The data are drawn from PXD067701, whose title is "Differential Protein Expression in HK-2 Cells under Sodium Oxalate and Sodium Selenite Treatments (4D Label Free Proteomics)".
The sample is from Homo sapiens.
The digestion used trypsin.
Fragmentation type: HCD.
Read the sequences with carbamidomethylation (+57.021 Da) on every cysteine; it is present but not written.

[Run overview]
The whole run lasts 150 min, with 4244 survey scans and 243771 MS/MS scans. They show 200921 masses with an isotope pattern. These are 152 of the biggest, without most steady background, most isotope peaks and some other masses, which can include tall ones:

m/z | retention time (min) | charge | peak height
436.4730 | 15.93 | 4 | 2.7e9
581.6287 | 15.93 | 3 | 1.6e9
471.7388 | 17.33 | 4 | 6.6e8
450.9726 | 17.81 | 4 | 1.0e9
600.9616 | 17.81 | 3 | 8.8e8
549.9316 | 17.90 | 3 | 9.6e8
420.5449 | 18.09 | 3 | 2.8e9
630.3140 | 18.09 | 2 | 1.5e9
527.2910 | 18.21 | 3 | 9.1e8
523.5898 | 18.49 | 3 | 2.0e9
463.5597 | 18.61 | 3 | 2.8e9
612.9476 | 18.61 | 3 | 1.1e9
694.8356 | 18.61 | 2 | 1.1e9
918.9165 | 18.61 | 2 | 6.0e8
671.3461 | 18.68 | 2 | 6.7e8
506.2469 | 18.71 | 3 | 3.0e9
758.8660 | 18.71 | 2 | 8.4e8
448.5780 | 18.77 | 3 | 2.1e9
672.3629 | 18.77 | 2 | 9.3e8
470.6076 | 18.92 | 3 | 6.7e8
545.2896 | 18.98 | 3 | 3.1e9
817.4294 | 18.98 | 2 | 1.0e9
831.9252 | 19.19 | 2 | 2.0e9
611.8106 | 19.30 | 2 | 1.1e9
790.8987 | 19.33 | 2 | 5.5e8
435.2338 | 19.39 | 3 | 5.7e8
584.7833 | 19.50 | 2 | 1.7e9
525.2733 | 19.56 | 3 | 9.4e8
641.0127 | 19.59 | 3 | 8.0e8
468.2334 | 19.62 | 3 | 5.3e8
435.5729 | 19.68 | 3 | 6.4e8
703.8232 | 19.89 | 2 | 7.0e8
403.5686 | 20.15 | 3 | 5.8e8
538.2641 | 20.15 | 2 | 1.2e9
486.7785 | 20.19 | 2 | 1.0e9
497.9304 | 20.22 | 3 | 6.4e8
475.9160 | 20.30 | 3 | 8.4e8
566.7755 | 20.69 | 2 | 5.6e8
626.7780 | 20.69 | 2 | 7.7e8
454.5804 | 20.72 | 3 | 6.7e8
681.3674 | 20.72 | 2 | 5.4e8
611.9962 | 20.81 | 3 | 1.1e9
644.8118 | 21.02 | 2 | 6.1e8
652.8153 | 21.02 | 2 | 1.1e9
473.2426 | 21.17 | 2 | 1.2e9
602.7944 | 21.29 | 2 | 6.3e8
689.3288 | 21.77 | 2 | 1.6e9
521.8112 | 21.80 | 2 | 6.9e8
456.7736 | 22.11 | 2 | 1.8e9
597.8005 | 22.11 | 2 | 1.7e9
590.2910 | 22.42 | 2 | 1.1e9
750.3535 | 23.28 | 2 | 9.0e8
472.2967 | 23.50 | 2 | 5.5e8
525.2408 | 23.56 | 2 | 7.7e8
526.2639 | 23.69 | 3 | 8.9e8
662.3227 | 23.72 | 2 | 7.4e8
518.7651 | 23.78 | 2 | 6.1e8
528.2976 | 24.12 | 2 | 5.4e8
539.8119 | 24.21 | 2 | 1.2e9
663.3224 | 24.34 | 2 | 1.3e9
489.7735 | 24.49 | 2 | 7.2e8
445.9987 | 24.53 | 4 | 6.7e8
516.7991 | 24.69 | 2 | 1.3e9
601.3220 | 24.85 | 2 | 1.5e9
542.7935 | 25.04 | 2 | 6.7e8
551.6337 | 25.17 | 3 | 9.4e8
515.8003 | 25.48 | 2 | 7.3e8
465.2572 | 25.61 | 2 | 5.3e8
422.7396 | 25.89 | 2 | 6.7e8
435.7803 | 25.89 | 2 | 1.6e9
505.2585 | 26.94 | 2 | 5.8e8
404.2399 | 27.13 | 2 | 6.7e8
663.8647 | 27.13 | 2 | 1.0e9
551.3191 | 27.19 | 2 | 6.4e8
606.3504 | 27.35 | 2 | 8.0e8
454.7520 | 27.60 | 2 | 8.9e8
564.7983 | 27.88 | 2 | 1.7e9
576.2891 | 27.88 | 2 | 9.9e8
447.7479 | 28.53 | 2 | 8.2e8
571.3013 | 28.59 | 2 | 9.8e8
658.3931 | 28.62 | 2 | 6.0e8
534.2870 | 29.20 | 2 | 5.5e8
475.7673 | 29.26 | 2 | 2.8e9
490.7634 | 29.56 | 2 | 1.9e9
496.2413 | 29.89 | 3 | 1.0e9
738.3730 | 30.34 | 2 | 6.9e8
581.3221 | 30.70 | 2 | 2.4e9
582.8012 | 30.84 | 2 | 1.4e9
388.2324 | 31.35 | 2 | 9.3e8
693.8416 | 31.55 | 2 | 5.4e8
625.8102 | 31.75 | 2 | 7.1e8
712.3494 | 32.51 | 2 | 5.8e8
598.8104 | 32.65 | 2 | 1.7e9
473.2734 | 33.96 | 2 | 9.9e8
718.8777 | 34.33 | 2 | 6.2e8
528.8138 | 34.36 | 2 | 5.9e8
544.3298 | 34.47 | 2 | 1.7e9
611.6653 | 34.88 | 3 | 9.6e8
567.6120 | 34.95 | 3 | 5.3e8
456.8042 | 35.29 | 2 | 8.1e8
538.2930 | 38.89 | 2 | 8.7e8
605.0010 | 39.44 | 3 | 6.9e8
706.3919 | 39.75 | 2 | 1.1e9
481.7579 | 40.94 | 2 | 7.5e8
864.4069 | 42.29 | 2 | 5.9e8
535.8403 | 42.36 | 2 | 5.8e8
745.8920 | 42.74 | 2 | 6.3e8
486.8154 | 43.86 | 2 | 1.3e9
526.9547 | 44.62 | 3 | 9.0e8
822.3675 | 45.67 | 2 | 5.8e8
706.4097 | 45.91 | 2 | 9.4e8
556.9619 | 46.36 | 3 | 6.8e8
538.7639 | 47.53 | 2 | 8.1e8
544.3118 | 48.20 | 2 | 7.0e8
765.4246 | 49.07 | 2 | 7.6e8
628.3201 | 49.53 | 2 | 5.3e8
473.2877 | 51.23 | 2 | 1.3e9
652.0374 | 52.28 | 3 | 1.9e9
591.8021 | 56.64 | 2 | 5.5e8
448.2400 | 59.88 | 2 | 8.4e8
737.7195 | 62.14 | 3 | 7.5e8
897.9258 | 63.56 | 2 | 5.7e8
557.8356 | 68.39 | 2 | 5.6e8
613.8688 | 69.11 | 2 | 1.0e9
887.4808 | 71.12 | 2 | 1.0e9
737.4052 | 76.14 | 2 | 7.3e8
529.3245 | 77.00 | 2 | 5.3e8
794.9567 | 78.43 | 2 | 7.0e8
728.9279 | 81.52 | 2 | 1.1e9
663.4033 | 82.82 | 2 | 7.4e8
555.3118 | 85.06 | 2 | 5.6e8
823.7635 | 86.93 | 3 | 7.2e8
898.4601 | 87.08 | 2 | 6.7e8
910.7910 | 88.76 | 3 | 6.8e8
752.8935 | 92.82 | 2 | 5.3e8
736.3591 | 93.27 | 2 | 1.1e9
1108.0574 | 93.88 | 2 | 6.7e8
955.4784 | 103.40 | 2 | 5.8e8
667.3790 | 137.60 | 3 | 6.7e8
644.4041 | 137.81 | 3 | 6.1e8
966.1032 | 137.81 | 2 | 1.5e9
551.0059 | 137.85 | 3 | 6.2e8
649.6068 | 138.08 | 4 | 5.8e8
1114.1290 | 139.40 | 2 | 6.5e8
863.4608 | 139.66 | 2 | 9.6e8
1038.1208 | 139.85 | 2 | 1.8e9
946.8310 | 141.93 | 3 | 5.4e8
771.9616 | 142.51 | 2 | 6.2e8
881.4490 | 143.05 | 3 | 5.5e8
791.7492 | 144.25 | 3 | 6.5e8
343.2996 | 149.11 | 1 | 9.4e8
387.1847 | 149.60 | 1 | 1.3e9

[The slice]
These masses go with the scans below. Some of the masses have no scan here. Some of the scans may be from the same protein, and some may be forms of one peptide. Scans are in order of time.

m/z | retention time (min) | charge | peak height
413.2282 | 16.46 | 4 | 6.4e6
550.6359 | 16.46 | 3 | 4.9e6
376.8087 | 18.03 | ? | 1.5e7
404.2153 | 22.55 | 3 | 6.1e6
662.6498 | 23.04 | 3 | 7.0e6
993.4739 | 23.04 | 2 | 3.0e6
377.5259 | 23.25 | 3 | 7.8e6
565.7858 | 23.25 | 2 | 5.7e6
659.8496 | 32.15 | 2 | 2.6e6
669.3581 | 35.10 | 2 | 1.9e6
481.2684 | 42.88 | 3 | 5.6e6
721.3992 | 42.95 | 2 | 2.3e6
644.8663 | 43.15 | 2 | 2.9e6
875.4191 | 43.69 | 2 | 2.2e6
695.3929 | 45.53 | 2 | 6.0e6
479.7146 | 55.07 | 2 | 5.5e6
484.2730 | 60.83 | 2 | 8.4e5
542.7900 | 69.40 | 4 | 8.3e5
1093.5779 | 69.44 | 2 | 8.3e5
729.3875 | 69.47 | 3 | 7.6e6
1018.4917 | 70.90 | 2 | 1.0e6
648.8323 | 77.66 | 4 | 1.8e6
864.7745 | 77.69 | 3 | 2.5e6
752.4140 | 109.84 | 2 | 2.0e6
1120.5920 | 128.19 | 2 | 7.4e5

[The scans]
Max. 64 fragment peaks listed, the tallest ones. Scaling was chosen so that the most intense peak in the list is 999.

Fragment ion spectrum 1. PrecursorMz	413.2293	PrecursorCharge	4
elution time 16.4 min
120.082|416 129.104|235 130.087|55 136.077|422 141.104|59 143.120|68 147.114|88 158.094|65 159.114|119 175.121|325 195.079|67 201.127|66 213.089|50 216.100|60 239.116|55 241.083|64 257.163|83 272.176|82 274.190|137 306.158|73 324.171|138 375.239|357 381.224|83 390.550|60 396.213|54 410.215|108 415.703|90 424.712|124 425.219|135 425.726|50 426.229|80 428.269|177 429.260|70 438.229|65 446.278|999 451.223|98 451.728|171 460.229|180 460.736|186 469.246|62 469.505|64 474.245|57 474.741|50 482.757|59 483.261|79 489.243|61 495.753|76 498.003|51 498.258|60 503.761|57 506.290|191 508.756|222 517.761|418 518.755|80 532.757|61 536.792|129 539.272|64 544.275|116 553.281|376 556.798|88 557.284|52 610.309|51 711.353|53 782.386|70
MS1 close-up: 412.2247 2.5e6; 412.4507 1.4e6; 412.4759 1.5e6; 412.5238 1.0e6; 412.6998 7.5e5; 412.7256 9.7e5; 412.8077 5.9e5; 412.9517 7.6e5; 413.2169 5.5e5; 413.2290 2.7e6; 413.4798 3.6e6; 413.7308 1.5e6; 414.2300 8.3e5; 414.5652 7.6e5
ID: SVHTLSGHTNAVATVR 99%
Source protein: Pleiotropic regulator 1 (PLRG1, O43660)
What each peak is: 158.094 y1-NH3, 159.114 a2, 175.121 y1, 201.127 int(LS), 216.100 int(TN), 239.116 int(HT), 257.163 y2-NH3, 274.190 y2, 306.158 b3-H2O, 324.171 b3, 375.239 y3, 410.215 b8++, 425.219 b4, 428.269 y4-H2O, 446.278 y4, 451.728 b9-H2O++, 460.736 b9++, 508.756 b10-H2O++, 517.761 b10++, 544.275 b11-H2O++, 553.281 b11++, 556.798 y11++

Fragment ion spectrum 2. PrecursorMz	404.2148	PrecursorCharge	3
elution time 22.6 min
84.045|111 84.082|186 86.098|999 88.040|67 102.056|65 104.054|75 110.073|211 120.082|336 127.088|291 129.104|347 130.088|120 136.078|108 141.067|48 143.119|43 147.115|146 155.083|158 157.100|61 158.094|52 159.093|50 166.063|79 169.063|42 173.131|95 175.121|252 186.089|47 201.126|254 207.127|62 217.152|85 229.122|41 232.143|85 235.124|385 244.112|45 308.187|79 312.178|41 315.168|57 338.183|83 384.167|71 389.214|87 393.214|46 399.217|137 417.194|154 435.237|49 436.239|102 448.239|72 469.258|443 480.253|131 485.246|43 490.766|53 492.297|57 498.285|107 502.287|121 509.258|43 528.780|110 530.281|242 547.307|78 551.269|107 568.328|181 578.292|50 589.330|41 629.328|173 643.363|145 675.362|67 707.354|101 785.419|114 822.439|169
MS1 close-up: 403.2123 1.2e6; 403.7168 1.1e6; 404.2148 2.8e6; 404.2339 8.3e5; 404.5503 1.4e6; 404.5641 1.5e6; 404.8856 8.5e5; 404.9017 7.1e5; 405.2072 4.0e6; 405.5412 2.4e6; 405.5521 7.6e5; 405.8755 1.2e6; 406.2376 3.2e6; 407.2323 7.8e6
ID: GPPHFQVICR 99%
Source protein: Cytoplasmic FMR1-interacting protein 1 (CYFIP1, Q7L576)
What each peak is: 84.045 immonium Q-NH3, 86.098 immonium L/I, 110.073 immonium H, 120.082 immonium F, 127.088 a2, 155.083 b2, 158.094 y1-NH3, 175.121 y1, 448.239 y3, 480.253 y7++, 528.780 y8++, 530.281 y4-NH3, 547.307 y4, 675.362 y5, 822.439 y6

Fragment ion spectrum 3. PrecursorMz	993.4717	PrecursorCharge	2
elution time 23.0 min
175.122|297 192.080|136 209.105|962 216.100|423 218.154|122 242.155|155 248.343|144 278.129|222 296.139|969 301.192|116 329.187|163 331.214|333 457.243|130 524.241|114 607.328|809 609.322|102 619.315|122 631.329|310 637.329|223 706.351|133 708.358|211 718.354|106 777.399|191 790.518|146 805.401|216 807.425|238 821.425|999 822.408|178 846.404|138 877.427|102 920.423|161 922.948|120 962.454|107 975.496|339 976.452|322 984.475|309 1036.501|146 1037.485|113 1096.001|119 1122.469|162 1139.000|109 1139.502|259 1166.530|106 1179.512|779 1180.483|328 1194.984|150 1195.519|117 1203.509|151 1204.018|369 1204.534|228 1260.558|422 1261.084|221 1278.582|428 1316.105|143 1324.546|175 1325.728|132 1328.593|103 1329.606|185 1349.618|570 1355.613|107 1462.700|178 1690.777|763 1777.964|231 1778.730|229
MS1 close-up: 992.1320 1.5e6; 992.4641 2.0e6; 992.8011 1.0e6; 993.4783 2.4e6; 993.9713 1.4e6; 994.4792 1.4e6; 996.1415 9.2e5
ID: AHSPMIAVGSDDSSPNAMAK 99%
Source protein: Nucleoporin SEH1 (SEH1L, Q96EE3)
What each peak is: 209.105 b2, 218.154 y2, 278.129 b3-H2O, 296.139 b3, 524.241 b5, 609.322 a6, 619.315 b6-H2O, 631.329 y6, 637.329 b6, 708.358 b7, 718.354 y7, 805.401 y8, 807.425 b8, 920.423 y9, 984.475 prec-H2O++, 1122.469 y11, 1179.512 y12, 1260.558 y13-H2O, 1278.582 y13, 1349.618 y14, 1355.613 b14, 1462.700 y15, 1690.777 y17

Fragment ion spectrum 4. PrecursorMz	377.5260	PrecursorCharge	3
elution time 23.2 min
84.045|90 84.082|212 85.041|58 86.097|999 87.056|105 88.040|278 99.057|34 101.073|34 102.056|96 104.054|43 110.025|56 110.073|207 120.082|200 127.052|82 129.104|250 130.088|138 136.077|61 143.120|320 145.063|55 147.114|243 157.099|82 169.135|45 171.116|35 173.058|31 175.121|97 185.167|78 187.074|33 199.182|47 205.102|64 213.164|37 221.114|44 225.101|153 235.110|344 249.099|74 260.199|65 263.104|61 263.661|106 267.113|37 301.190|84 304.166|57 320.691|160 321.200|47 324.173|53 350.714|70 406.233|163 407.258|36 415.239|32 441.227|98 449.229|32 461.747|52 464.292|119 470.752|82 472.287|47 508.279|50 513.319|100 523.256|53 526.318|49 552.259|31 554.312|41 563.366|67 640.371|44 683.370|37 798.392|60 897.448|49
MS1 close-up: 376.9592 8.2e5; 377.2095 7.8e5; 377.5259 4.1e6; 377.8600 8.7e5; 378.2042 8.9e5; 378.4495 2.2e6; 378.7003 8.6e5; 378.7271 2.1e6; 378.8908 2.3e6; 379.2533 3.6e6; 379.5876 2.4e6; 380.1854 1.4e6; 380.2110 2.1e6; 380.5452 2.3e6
ID: DGEEHVGFLK 99%
Source protein: Endoplasmic reticulum membrane protein complex subunit 7 (EMC7, Q9NPA0)
What each peak is: 84.045 immonium E-H2O, 84.082 immonium K-NH3, 86.097 immonium L/I, 88.040 a1, 102.056 immonium E, 110.073 immonium H, 120.082 immonium F, 129.104 y1-H2O, 130.088 y1-NH3, 145.063 a2, 147.114 y1, 157.099 int(VG), 173.058 b2, 187.074 int(GE), 205.102 int(GF), 249.099 int(EH-H2O), 260.199 y2, 267.113 int(EH), 350.714 y6++, 406.233 y7-H2O++, 415.239 y7++, 441.227 int(HVGF), 464.292 y4, 470.752 y8-H2O++, 508.279 y9++, 563.366 y5

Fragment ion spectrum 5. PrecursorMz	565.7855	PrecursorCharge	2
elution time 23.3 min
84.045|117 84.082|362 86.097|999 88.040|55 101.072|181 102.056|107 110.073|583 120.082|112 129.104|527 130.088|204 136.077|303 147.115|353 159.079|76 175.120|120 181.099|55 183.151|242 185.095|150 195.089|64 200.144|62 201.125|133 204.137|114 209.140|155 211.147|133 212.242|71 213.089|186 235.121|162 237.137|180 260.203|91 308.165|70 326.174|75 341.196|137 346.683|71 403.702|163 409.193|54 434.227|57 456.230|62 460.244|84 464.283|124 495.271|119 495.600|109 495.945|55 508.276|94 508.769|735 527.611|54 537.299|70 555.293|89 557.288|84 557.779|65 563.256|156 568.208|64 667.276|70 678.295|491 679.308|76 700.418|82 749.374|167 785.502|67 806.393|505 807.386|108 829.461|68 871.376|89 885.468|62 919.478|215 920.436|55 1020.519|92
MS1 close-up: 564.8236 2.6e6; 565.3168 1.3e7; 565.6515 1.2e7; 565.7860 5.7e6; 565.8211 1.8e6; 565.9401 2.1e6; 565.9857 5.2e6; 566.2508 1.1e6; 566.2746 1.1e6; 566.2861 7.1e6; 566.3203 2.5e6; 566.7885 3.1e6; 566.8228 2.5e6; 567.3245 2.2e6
Same neutral mass as scan 4, in a different charge state and at about the same time. The peaks in common include that scan's y1, y2, y4 and y9++.
ID: DGEEHVGFLK 85% / something else 15%
Source protein: Endoplasmic reticulum membrane protein complex subunit 7 (EMC7, Q9NPA0)
What each peak is: 84.045 immonium E-H2O, 84.082 immonium K-NH3, 86.097 immonium L/I, 88.040 a1, 102.056 immonium E, 110.073 immonium H, 120.082 immonium F, 129.104 y1-H2O, 130.088 y1-NH3, 147.115 y1, 260.203 y2, 464.283 y4, 508.276 y9++, 568.208 b5, 667.276 b6, 700.418 y6, 829.461 y7, 871.376 b8

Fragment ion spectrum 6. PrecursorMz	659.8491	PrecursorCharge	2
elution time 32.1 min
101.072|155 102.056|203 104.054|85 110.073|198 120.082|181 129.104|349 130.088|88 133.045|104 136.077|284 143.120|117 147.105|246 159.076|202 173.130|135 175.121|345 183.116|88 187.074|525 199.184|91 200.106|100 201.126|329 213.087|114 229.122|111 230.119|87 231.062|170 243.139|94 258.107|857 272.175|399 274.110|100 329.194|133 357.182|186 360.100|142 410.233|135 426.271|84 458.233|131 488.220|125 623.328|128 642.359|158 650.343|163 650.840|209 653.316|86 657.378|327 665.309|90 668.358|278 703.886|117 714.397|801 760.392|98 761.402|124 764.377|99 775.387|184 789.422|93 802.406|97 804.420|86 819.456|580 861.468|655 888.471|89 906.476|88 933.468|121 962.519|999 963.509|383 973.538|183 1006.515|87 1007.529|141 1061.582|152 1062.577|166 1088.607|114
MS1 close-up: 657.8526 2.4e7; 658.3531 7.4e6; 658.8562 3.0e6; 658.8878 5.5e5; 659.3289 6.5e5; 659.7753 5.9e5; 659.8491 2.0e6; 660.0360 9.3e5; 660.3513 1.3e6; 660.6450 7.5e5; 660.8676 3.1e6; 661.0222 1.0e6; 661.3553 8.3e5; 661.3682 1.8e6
ID: DAAVTFGPSQVAR 99%
Source protein: Arylsulfatase A (ARSA, P15289)
What each peak is: 101.072 immonium Q, 120.082 immonium F, 159.076 a2, 173.130 int(VT-CO), 175.121 y1, 183.116 int(VT-H2O), 187.074 b2, 201.126 int(VT), 230.119 a3, 258.107 b3, 329.194 y6++, 357.182 b4, 458.233 b5, 650.840 prec-H2O++, 657.378 y6, 714.397 y7, 861.468 y8, 962.519 y9, 1061.582 y10, 1062.577 y10 isotope

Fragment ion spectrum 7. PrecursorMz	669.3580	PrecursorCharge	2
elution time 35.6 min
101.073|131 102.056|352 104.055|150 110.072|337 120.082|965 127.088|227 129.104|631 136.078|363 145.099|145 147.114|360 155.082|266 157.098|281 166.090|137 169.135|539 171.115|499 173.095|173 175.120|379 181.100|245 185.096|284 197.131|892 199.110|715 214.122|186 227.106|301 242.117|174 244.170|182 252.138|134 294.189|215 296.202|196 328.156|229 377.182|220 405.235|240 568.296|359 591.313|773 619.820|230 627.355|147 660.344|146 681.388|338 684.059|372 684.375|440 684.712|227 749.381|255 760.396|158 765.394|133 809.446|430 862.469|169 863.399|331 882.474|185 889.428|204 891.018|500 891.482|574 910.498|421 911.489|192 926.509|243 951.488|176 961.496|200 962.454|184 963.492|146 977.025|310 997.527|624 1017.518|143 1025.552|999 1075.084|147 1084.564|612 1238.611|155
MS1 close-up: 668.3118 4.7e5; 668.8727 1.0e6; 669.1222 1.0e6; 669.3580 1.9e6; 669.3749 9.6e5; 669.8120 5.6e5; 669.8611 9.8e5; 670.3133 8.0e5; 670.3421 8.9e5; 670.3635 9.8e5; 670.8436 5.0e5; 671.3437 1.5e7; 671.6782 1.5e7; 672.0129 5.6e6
ID: VGPSSTQLYMVR 99%
Source protein: Cytoplasmic FMR1-interacting protein 1 (CYFIP1, Q7L576)
What each peak is: 101.073 immonium Q, 104.055 immonium M, 129.104 a2, 136.078 immonium Y, 157.098 b2, 175.120 y1, 242.117 int(GPS), 405.235 y3, 568.296 y4, 591.313 y10++, 619.820 y11++, 660.344 prec-H2O++, 681.388 y5, 809.446 y6, 910.498 y7, 997.527 y8, 1084.564 y9, 1238.611 y11

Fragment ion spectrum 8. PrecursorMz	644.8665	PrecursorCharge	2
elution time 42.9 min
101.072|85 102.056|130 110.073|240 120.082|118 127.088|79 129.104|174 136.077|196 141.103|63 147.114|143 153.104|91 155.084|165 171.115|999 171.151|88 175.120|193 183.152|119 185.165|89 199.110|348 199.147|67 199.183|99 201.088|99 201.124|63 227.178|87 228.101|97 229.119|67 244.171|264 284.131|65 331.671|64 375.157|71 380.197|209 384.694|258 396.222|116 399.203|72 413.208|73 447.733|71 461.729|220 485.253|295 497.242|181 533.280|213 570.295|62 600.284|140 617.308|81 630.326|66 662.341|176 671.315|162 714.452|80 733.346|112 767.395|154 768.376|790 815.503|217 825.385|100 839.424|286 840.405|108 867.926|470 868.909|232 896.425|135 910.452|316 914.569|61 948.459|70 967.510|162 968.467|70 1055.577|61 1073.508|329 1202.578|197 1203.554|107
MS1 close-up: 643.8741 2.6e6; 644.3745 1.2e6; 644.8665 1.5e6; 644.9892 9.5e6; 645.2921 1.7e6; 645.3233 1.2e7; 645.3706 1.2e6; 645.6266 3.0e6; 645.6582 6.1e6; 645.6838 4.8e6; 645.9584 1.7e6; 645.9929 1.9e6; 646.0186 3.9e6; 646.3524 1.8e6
ID: SSAEVTIQNVIK 75% / something else 25%
Source protein: Adhesion G protein-coupled receptor E5 (ADGRE5, P48960), if the peptide is right
What each peak is: 101.072 immonium Q, 102.056 immonium E, 129.104 y1-H2O, 147.114 y1, 228.101 b3-H2O, 375.157 b4, 714.452 y6, 815.503 y7, 914.569 y8

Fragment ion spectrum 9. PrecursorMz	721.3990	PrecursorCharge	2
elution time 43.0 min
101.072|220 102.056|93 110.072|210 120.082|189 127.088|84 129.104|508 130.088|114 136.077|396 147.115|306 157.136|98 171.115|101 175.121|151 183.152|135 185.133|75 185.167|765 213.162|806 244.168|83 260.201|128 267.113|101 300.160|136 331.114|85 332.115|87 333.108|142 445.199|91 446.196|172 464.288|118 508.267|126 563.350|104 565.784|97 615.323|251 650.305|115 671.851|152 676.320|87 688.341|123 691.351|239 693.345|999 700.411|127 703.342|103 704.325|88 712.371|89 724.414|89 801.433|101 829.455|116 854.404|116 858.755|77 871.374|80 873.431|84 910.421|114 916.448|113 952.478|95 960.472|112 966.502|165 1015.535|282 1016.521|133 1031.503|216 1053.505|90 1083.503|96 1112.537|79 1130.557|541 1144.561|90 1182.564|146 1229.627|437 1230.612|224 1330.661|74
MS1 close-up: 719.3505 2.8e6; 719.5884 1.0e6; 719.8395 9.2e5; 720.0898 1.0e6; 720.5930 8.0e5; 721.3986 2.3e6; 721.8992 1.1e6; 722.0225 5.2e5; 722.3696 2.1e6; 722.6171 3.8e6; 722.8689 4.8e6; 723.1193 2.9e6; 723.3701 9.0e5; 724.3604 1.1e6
Against scan 5, this peptide measures about 311.23 Da heavier. Shared peaks include that scan's y1, y2, y4, y6, y7 and y9++.
ID: VLVDGEEHVGFLK 99%
Source protein: Endoplasmic reticulum membrane protein complex subunit 7 (EMC7, Q9NPA0)
What each peak is: 102.056 immonium E, 110.072 immonium H, 120.082 immonium F, 129.104 y1-H2O, 130.088 y1-NH3, 147.115 y1, 185.167 a2, 213.162 b2, 260.201 y2, 267.113 int(EH), 464.288 y4, 508.267 y9++, 563.350 y5, 565.784 y10++, 615.323 y11++, 671.851 y12++, 700.411 y6, 712.371 prec-H2O++, 829.455 y7, 960.472 b9-H2O, 1015.535 y9, 1112.537 y10-H2O, 1130.557 y10, 1182.564 b11, 1229.627 y11

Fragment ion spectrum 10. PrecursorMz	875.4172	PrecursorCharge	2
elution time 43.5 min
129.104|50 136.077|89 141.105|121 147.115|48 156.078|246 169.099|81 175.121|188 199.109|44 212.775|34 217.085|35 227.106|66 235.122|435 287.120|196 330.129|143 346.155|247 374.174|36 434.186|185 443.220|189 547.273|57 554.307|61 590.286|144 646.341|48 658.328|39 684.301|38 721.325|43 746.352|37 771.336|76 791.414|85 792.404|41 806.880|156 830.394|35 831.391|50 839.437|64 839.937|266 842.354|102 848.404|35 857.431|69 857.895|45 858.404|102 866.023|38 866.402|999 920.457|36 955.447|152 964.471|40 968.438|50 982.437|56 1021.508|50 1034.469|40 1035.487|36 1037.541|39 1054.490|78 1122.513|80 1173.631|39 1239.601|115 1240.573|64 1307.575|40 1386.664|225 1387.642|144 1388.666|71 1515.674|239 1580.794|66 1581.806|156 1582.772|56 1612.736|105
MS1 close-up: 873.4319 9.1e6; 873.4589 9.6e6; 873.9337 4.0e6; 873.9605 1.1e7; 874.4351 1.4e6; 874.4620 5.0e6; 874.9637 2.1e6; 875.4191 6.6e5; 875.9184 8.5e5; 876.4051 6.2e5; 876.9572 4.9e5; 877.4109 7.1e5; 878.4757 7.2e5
ID: HPEFGQVLASCSFDR 99%
Source protein: Nucleoporin SEH1 (SEH1L, Q96EE3)
What each peak is: 175.121 y1, 199.109 int(PE-CO), 227.106 int(PE), 235.122 b2, 346.155 b3-H2O, 374.174 int(PEF), 658.328 int(PEFGQV), 806.880 y14++, 842.354 y7, 866.402 prec-H2O++, 955.447 y8, 1054.490 y9, 1239.601 y11, 1386.664 y12, 1515.674 y13, 1612.736 y14

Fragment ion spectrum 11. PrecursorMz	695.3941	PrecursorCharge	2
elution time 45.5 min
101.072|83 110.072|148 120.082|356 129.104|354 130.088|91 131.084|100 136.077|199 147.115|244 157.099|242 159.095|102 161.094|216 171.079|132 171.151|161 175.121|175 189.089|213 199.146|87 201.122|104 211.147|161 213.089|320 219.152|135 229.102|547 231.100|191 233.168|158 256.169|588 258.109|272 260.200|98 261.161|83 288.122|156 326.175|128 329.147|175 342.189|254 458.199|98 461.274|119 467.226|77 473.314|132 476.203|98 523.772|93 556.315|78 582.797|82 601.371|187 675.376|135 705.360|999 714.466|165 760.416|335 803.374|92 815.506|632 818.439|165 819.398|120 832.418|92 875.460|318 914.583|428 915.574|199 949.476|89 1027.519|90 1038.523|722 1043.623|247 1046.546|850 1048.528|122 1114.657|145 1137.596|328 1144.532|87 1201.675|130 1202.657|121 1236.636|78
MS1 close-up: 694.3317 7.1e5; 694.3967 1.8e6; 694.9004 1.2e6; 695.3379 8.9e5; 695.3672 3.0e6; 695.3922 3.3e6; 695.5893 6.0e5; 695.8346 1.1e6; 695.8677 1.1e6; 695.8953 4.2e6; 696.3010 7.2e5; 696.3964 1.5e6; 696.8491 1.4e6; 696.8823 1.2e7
ID: TSSAEVTIQNVIK 99%
Source protein: Adhesion G protein-coupled receptor E5 (ADGRE5, P48960)
What each peak is: 101.072 immonium Q, 129.104 y1-H2O, 130.088 y1-NH3, 147.115 y1, 161.094 a2, 171.079 b2-H2O, 189.089 b2, 258.109 b3-H2O, 260.200 y2, 288.122 int(SAE), 329.147 b4-H2O, 458.199 b5-H2O, 473.314 y4, 476.203 b5, 601.371 y5, 714.466 y6, 815.506 y7, 914.583 y8, 1043.623 y9, 1114.657 y10, 1201.675 y11

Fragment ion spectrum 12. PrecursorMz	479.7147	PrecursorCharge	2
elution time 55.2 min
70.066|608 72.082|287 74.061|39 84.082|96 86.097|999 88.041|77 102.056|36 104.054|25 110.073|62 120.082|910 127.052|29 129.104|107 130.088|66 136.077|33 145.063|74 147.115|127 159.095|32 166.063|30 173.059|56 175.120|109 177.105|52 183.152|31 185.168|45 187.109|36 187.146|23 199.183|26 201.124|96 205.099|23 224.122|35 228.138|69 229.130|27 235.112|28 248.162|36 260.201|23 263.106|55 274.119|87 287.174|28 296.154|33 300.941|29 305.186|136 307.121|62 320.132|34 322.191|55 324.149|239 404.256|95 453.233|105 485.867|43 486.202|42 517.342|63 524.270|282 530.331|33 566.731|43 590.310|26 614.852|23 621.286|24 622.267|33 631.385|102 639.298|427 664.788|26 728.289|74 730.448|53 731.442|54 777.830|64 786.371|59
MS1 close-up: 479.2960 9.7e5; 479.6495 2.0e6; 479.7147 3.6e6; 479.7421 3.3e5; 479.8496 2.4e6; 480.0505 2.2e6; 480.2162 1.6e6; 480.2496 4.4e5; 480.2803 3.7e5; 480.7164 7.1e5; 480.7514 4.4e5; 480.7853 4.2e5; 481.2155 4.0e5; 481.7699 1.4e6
ID: DGFDAMFR 99%
Source protein: Cytoplasmic FMR1-interacting protein 1 (CYFIP1, Q7L576)
What each peak is: 88.041 a1, 104.054 immonium M, 120.082 immonium F, 145.063 a2, 173.059 b2, 175.120 y1, 320.132 b3, 322.191 y2, 453.233 y3, 524.270 y4, 621.286 y5-H2O, 622.267 y5-NH3, 639.298 y5, 786.371 y6

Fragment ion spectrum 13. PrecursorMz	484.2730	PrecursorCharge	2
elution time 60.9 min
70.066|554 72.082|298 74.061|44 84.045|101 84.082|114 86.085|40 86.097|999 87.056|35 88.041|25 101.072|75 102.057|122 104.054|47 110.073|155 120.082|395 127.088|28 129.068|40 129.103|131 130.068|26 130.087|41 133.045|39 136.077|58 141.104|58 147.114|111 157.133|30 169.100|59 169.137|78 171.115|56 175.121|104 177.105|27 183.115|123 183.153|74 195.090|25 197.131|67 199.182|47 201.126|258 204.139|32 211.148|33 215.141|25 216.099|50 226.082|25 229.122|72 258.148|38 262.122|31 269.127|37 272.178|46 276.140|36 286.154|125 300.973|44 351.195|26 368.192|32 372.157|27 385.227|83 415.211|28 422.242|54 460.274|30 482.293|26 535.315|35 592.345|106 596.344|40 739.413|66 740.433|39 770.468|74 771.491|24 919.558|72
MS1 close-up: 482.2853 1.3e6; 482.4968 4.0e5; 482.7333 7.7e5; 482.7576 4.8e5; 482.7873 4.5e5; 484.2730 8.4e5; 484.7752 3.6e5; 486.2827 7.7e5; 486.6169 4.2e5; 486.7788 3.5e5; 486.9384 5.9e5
ID: EVFGLFQK 65% / something else 35%
Source protein: Desmoplakin (DSP, P15924), if the peptide is right
What each peak is: 72.082 immonium V, 84.045 immonium E-H2O, 84.082 immonium K-NH3, 86.097 immonium L/I, 101.072 immonium Q, 102.057 a1, 120.082 immonium F, 129.103 y1-H2O, 130.087 y1-NH3, 147.114 y1, 201.126 a2, 229.122 b2, 258.148 y2-NH3, 422.242 y3, 535.315 y4, 592.345 y5, 739.413 y6

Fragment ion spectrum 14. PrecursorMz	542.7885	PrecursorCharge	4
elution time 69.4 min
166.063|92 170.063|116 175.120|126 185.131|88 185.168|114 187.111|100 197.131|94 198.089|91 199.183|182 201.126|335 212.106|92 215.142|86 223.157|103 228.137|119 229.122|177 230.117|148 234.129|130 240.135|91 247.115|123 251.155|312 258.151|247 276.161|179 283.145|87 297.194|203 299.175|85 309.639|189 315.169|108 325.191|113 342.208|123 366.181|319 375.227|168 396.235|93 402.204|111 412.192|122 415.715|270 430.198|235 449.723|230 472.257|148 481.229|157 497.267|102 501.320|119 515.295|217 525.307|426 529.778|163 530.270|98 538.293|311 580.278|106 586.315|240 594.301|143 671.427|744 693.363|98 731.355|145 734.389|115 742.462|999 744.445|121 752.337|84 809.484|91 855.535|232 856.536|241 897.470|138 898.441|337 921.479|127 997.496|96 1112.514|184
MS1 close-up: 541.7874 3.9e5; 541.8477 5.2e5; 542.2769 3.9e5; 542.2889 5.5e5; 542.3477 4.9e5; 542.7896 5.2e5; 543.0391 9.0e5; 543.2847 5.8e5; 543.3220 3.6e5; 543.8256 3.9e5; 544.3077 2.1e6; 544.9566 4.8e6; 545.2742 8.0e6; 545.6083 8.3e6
ID: LHDVEHVLIDVGT(-h2o)GYYVEK 85% / something else 15%
Source protein: Prefoldin subunit 5 (PFDN5, Q99471)
What each peak is: 198.089 int(GT(-h2o)G), 223.157 a2, 240.135 int(VGT(-h2o)), 251.155 b2, 258.151 y2-H2O, 276.161 y2, 342.208 int(LID), 366.181 b3, 375.227 y3, 415.715 b7++, 449.723 y8++, 472.257 b8++, 538.293 y4, 586.315 b10++, 594.301 b5, 731.355 b6, 734.389 b14++, 898.441 y8, 997.496 y9

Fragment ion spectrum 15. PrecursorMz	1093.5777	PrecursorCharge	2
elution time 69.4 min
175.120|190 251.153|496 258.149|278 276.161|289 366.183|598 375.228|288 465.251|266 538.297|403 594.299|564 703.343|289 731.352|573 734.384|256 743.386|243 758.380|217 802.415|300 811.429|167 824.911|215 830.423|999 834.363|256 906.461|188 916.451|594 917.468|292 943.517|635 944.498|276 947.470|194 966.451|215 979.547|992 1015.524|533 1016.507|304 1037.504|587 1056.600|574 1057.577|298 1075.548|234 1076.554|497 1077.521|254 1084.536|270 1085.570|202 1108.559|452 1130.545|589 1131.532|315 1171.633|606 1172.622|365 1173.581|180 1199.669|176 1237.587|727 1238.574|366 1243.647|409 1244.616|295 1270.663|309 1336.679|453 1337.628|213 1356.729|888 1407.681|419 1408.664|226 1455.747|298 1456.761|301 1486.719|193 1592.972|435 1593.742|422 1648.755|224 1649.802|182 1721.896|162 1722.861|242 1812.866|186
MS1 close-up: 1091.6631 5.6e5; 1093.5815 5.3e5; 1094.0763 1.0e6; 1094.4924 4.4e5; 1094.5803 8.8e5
Compared with scan 14, this peptide measures about 18.02 Da heavier. Recurring here: scan 14's b2, b3, b5, b6, y2, y3 and y4. Moved by the same mass, divided by the ion's charge: that scan's b14++ to 743.386, y8 to 916.451, y9 to 1015.524.
ID: LHDVEHVLIDVGTGYYVEK 99%
Source protein: Prefoldin subunit 5 (PFDN5, Q99471)
What each peak is: 251.153 b2, 258.149 y2-H2O, 276.161 y2, 366.183 b3, 375.228 y3, 465.251 b4, 538.297 y4, 594.299 b5, 731.352 b6, 734.384 b14-H2O++, 743.386 b14++, 758.380 y6, 824.911 b15++, 830.423 b7, 906.461 b16++, 916.451 y8, 943.517 b8, 1015.524 y9, 1056.600 b9, 1130.545 y10, 1171.633 b10, 1243.647 y11, 1270.663 b11, 1356.729 y12, 1721.896 y15

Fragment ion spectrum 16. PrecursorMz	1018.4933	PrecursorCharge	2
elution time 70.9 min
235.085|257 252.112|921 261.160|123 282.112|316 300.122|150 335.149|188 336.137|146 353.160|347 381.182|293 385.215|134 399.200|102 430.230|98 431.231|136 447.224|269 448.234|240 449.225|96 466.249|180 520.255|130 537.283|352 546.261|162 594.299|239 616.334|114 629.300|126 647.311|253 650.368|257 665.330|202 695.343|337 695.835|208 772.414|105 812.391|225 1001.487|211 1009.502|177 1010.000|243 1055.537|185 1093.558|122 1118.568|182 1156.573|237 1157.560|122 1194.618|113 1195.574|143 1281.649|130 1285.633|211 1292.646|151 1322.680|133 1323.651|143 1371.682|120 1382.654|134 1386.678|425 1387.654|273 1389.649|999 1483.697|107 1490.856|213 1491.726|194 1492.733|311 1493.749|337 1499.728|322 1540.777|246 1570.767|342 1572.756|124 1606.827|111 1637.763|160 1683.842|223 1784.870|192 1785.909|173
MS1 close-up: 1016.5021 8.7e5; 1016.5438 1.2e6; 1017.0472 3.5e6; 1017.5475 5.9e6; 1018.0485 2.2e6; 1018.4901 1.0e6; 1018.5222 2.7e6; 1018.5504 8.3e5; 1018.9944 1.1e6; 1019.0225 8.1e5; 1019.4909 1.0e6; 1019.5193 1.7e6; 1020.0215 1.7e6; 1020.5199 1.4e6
ID: DPSVFTPPSTCQMAQLEK 60% / something else 40%
Source protein: Mammalian ependymin-related protein 1 (EPDR1, Q9UM22), if the peptide is right
What each peak is: 282.112 b3-H2O, 300.122 b3, 381.182 b4-H2O, 546.261 b5, 629.300 b6-H2O, 647.311 b6, 695.343 y12++, 1195.574 y10, 1389.649 y12, 1637.763 y14
Further peaks fit a co-eluting peptide: NHTLALTETGSVFAFGENK (2+, m/z 1018.52): 252.112 b2, 261.160 y2, 353.160 b3, 447.224 y4, 466.249 b4, 537.283 b5, 650.368 b6, 665.330 y6, 1156.573 y11

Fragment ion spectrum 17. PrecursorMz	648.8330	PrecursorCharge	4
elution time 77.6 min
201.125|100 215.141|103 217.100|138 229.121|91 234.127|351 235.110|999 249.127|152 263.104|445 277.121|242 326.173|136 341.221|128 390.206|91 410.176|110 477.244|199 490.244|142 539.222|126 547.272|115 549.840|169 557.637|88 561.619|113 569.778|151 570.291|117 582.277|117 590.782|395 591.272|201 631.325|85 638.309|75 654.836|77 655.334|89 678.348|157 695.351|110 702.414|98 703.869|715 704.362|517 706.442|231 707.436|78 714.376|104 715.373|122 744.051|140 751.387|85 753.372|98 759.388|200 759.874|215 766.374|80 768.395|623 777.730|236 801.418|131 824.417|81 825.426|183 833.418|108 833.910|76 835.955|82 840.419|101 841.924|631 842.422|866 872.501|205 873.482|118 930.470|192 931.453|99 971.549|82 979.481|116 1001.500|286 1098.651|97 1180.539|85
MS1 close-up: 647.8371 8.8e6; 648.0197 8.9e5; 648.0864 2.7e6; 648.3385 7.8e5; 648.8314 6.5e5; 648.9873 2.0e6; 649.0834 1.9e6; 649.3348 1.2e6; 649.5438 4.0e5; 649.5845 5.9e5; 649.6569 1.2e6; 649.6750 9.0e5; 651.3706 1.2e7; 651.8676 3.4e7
ID: NFTSAGDHIIIDGLHAESPDDLVR 90%
Source protein: Mitochondrial intermediate peptidase (MIPEP, Q99797)
What each peak is: 234.127 a2, 569.778 y10++, 654.836 y12++, 655.334 y12++ isotope, 714.376 y6, 744.051 y21+++, 759.874 y14-H2O++, 777.730 y22+++, 801.418 y7, 825.426 y15++, 930.470 y8, 931.453 b18-NH3++, 979.481 b19-H2O++, 1001.500 y9

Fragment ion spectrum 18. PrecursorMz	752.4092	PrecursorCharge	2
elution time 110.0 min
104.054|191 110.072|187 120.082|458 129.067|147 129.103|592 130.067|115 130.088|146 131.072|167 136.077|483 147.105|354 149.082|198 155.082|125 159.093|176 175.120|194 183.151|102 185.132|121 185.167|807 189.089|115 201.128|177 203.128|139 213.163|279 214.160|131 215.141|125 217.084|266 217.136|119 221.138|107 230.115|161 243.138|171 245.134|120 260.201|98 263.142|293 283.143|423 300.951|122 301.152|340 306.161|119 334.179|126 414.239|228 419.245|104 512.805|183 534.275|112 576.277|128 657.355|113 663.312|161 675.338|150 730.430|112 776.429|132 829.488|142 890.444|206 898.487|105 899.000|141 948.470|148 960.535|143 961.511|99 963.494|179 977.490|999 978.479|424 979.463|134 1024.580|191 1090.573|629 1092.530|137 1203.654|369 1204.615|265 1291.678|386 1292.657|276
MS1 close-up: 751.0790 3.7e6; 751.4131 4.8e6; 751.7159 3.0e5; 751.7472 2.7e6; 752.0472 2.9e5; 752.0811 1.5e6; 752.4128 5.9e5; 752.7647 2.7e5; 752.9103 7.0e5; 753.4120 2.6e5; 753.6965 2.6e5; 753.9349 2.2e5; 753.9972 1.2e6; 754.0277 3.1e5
ID: ATQLLSNLEDIMR 99%
Source protein: Adhesion G protein-coupled receptor E5 (ADGRE5, P48960)
What each peak is: 104.054 immonium M, 155.082 b2-H2O, 175.120 y1, 283.143 b3-H2O, 301.152 b3, 306.161 y2, 414.239 b4, 419.245 y3, 534.275 y4, 657.355 y11-H2O++, 663.312 y5, 890.444 y7, 977.490 y8, 1090.573 y9, 1203.654 y10

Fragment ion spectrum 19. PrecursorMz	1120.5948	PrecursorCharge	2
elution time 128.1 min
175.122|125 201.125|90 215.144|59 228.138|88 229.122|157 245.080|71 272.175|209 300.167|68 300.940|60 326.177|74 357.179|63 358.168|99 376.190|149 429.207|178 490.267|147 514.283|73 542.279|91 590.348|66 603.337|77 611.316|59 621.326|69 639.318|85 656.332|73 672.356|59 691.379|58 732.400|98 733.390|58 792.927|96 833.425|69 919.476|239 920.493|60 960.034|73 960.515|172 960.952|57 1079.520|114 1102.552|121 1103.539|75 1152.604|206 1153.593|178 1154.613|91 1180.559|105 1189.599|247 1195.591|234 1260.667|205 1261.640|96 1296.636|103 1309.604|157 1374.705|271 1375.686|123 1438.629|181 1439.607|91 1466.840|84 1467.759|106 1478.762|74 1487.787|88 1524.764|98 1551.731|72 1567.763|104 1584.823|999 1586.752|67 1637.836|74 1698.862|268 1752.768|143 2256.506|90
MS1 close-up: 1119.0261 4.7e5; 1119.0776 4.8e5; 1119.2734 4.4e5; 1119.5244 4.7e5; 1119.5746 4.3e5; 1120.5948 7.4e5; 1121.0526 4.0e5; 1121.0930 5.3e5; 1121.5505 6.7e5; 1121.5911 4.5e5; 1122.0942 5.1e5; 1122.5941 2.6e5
ID: LADELNPLNASQEIELSLDR 99%
Source protein: Integrator complex subunit 15 (INTS15, Q96N11)
What each peak is: 175.122 y1, 357.179 int(ELN), 429.207 b4, 490.267 y4, 542.279 b5, 603.337 y5, 656.332 b6, 732.400 y6, 792.927 y14++, 1102.552 y9, 1189.599 y10, 1260.667 y11, 1374.705 y12, 1487.787 y13, 1584.823 y14, 1637.836 b15, 1698.862 y15

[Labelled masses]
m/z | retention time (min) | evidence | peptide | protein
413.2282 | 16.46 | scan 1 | SVHTLSGHTNAVATVR | PLRG1
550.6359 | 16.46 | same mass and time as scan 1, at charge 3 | SVHTLSGHTNAVATVR | PLRG1
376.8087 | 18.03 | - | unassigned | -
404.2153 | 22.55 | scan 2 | GPPHFQVICR | CYFIP1
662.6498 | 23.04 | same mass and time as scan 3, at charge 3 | AHSPMIAVGSDDSSPNAMAK | SEH1L
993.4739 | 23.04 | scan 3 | AHSPMIAVGSDDSSPNAMAK | SEH1L
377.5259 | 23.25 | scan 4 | DGEEHVGFLK | EMC7
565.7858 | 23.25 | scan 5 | DGEEHVGFLK | EMC7
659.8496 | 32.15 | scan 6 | DAAVTFGPSQVAR | ARSA
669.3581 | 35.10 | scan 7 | VGPSSTQLYMVR | CYFIP1
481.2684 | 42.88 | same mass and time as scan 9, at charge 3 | VLVDGEEHVGFLK | EMC7
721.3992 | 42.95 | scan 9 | VLVDGEEHVGFLK | EMC7
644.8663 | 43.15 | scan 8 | SSAEVTIQNVIK (uncertain) | ADGRE5, if the peptide is right
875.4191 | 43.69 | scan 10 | HPEFGQVLASCSFDR | SEH1L
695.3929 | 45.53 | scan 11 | TSSAEVTIQNVIK | ADGRE5
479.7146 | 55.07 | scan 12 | DGFDAMFR | CYFIP1
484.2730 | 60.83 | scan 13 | EVFGLFQK (uncertain) | DSP, if the peptide is right
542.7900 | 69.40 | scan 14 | LHDVEHVLIDVGT(-h2o)GYYVEK | PFDN5
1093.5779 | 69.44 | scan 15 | LHDVEHVLIDVGTGYYVEK | PFDN5
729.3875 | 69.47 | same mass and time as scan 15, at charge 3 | LHDVEHVLIDVGTGYYVEK | PFDN5
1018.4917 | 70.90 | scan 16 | DPSVFTPPSTCQMAQLEK (uncertain) | EPDR1, if the peptide is right
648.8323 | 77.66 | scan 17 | NFTSAGDHIIIDGLHAESPDDLVR | MIPEP
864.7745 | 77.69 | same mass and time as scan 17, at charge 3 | NFTSAGDHIIIDGLHAESPDDLVR | MIPEP
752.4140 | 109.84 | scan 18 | ATQLLSNLEDIMR | ADGRE5
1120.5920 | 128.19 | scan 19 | LADELNPLNASQEIELSLDR | INTS15

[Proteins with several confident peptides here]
- Scans 2, 7 and 12: 3 peptides of Cytoplasmic FMR1-interacting protein 1 (CYFIP1, Q7L576). These scans cover residues 552-563, 819-826 and 910-919 of its 1253 residues.
- Scans 3 and 10: 2 peptides of Nucleoporin SEH1 (SEH1L, Q96EE3). These scans cover residues 67-81 and 177-196 of its 360 residues.
- Scans 4, 5 and 9: 2 peptides of Endoplasmic reticulum membrane protein complex subunit 7 (EMC7, Q9NPA0). These scans cover residues 67-79 of its 242 residues.
- Scans 11 and 18: 2 peptides of Adhesion G protein-coupled receptor E5 (ADGRE5, P48960). These scans cover residues 291-303 and 327-339 of its 835 residues. Scan 8 may belong here too.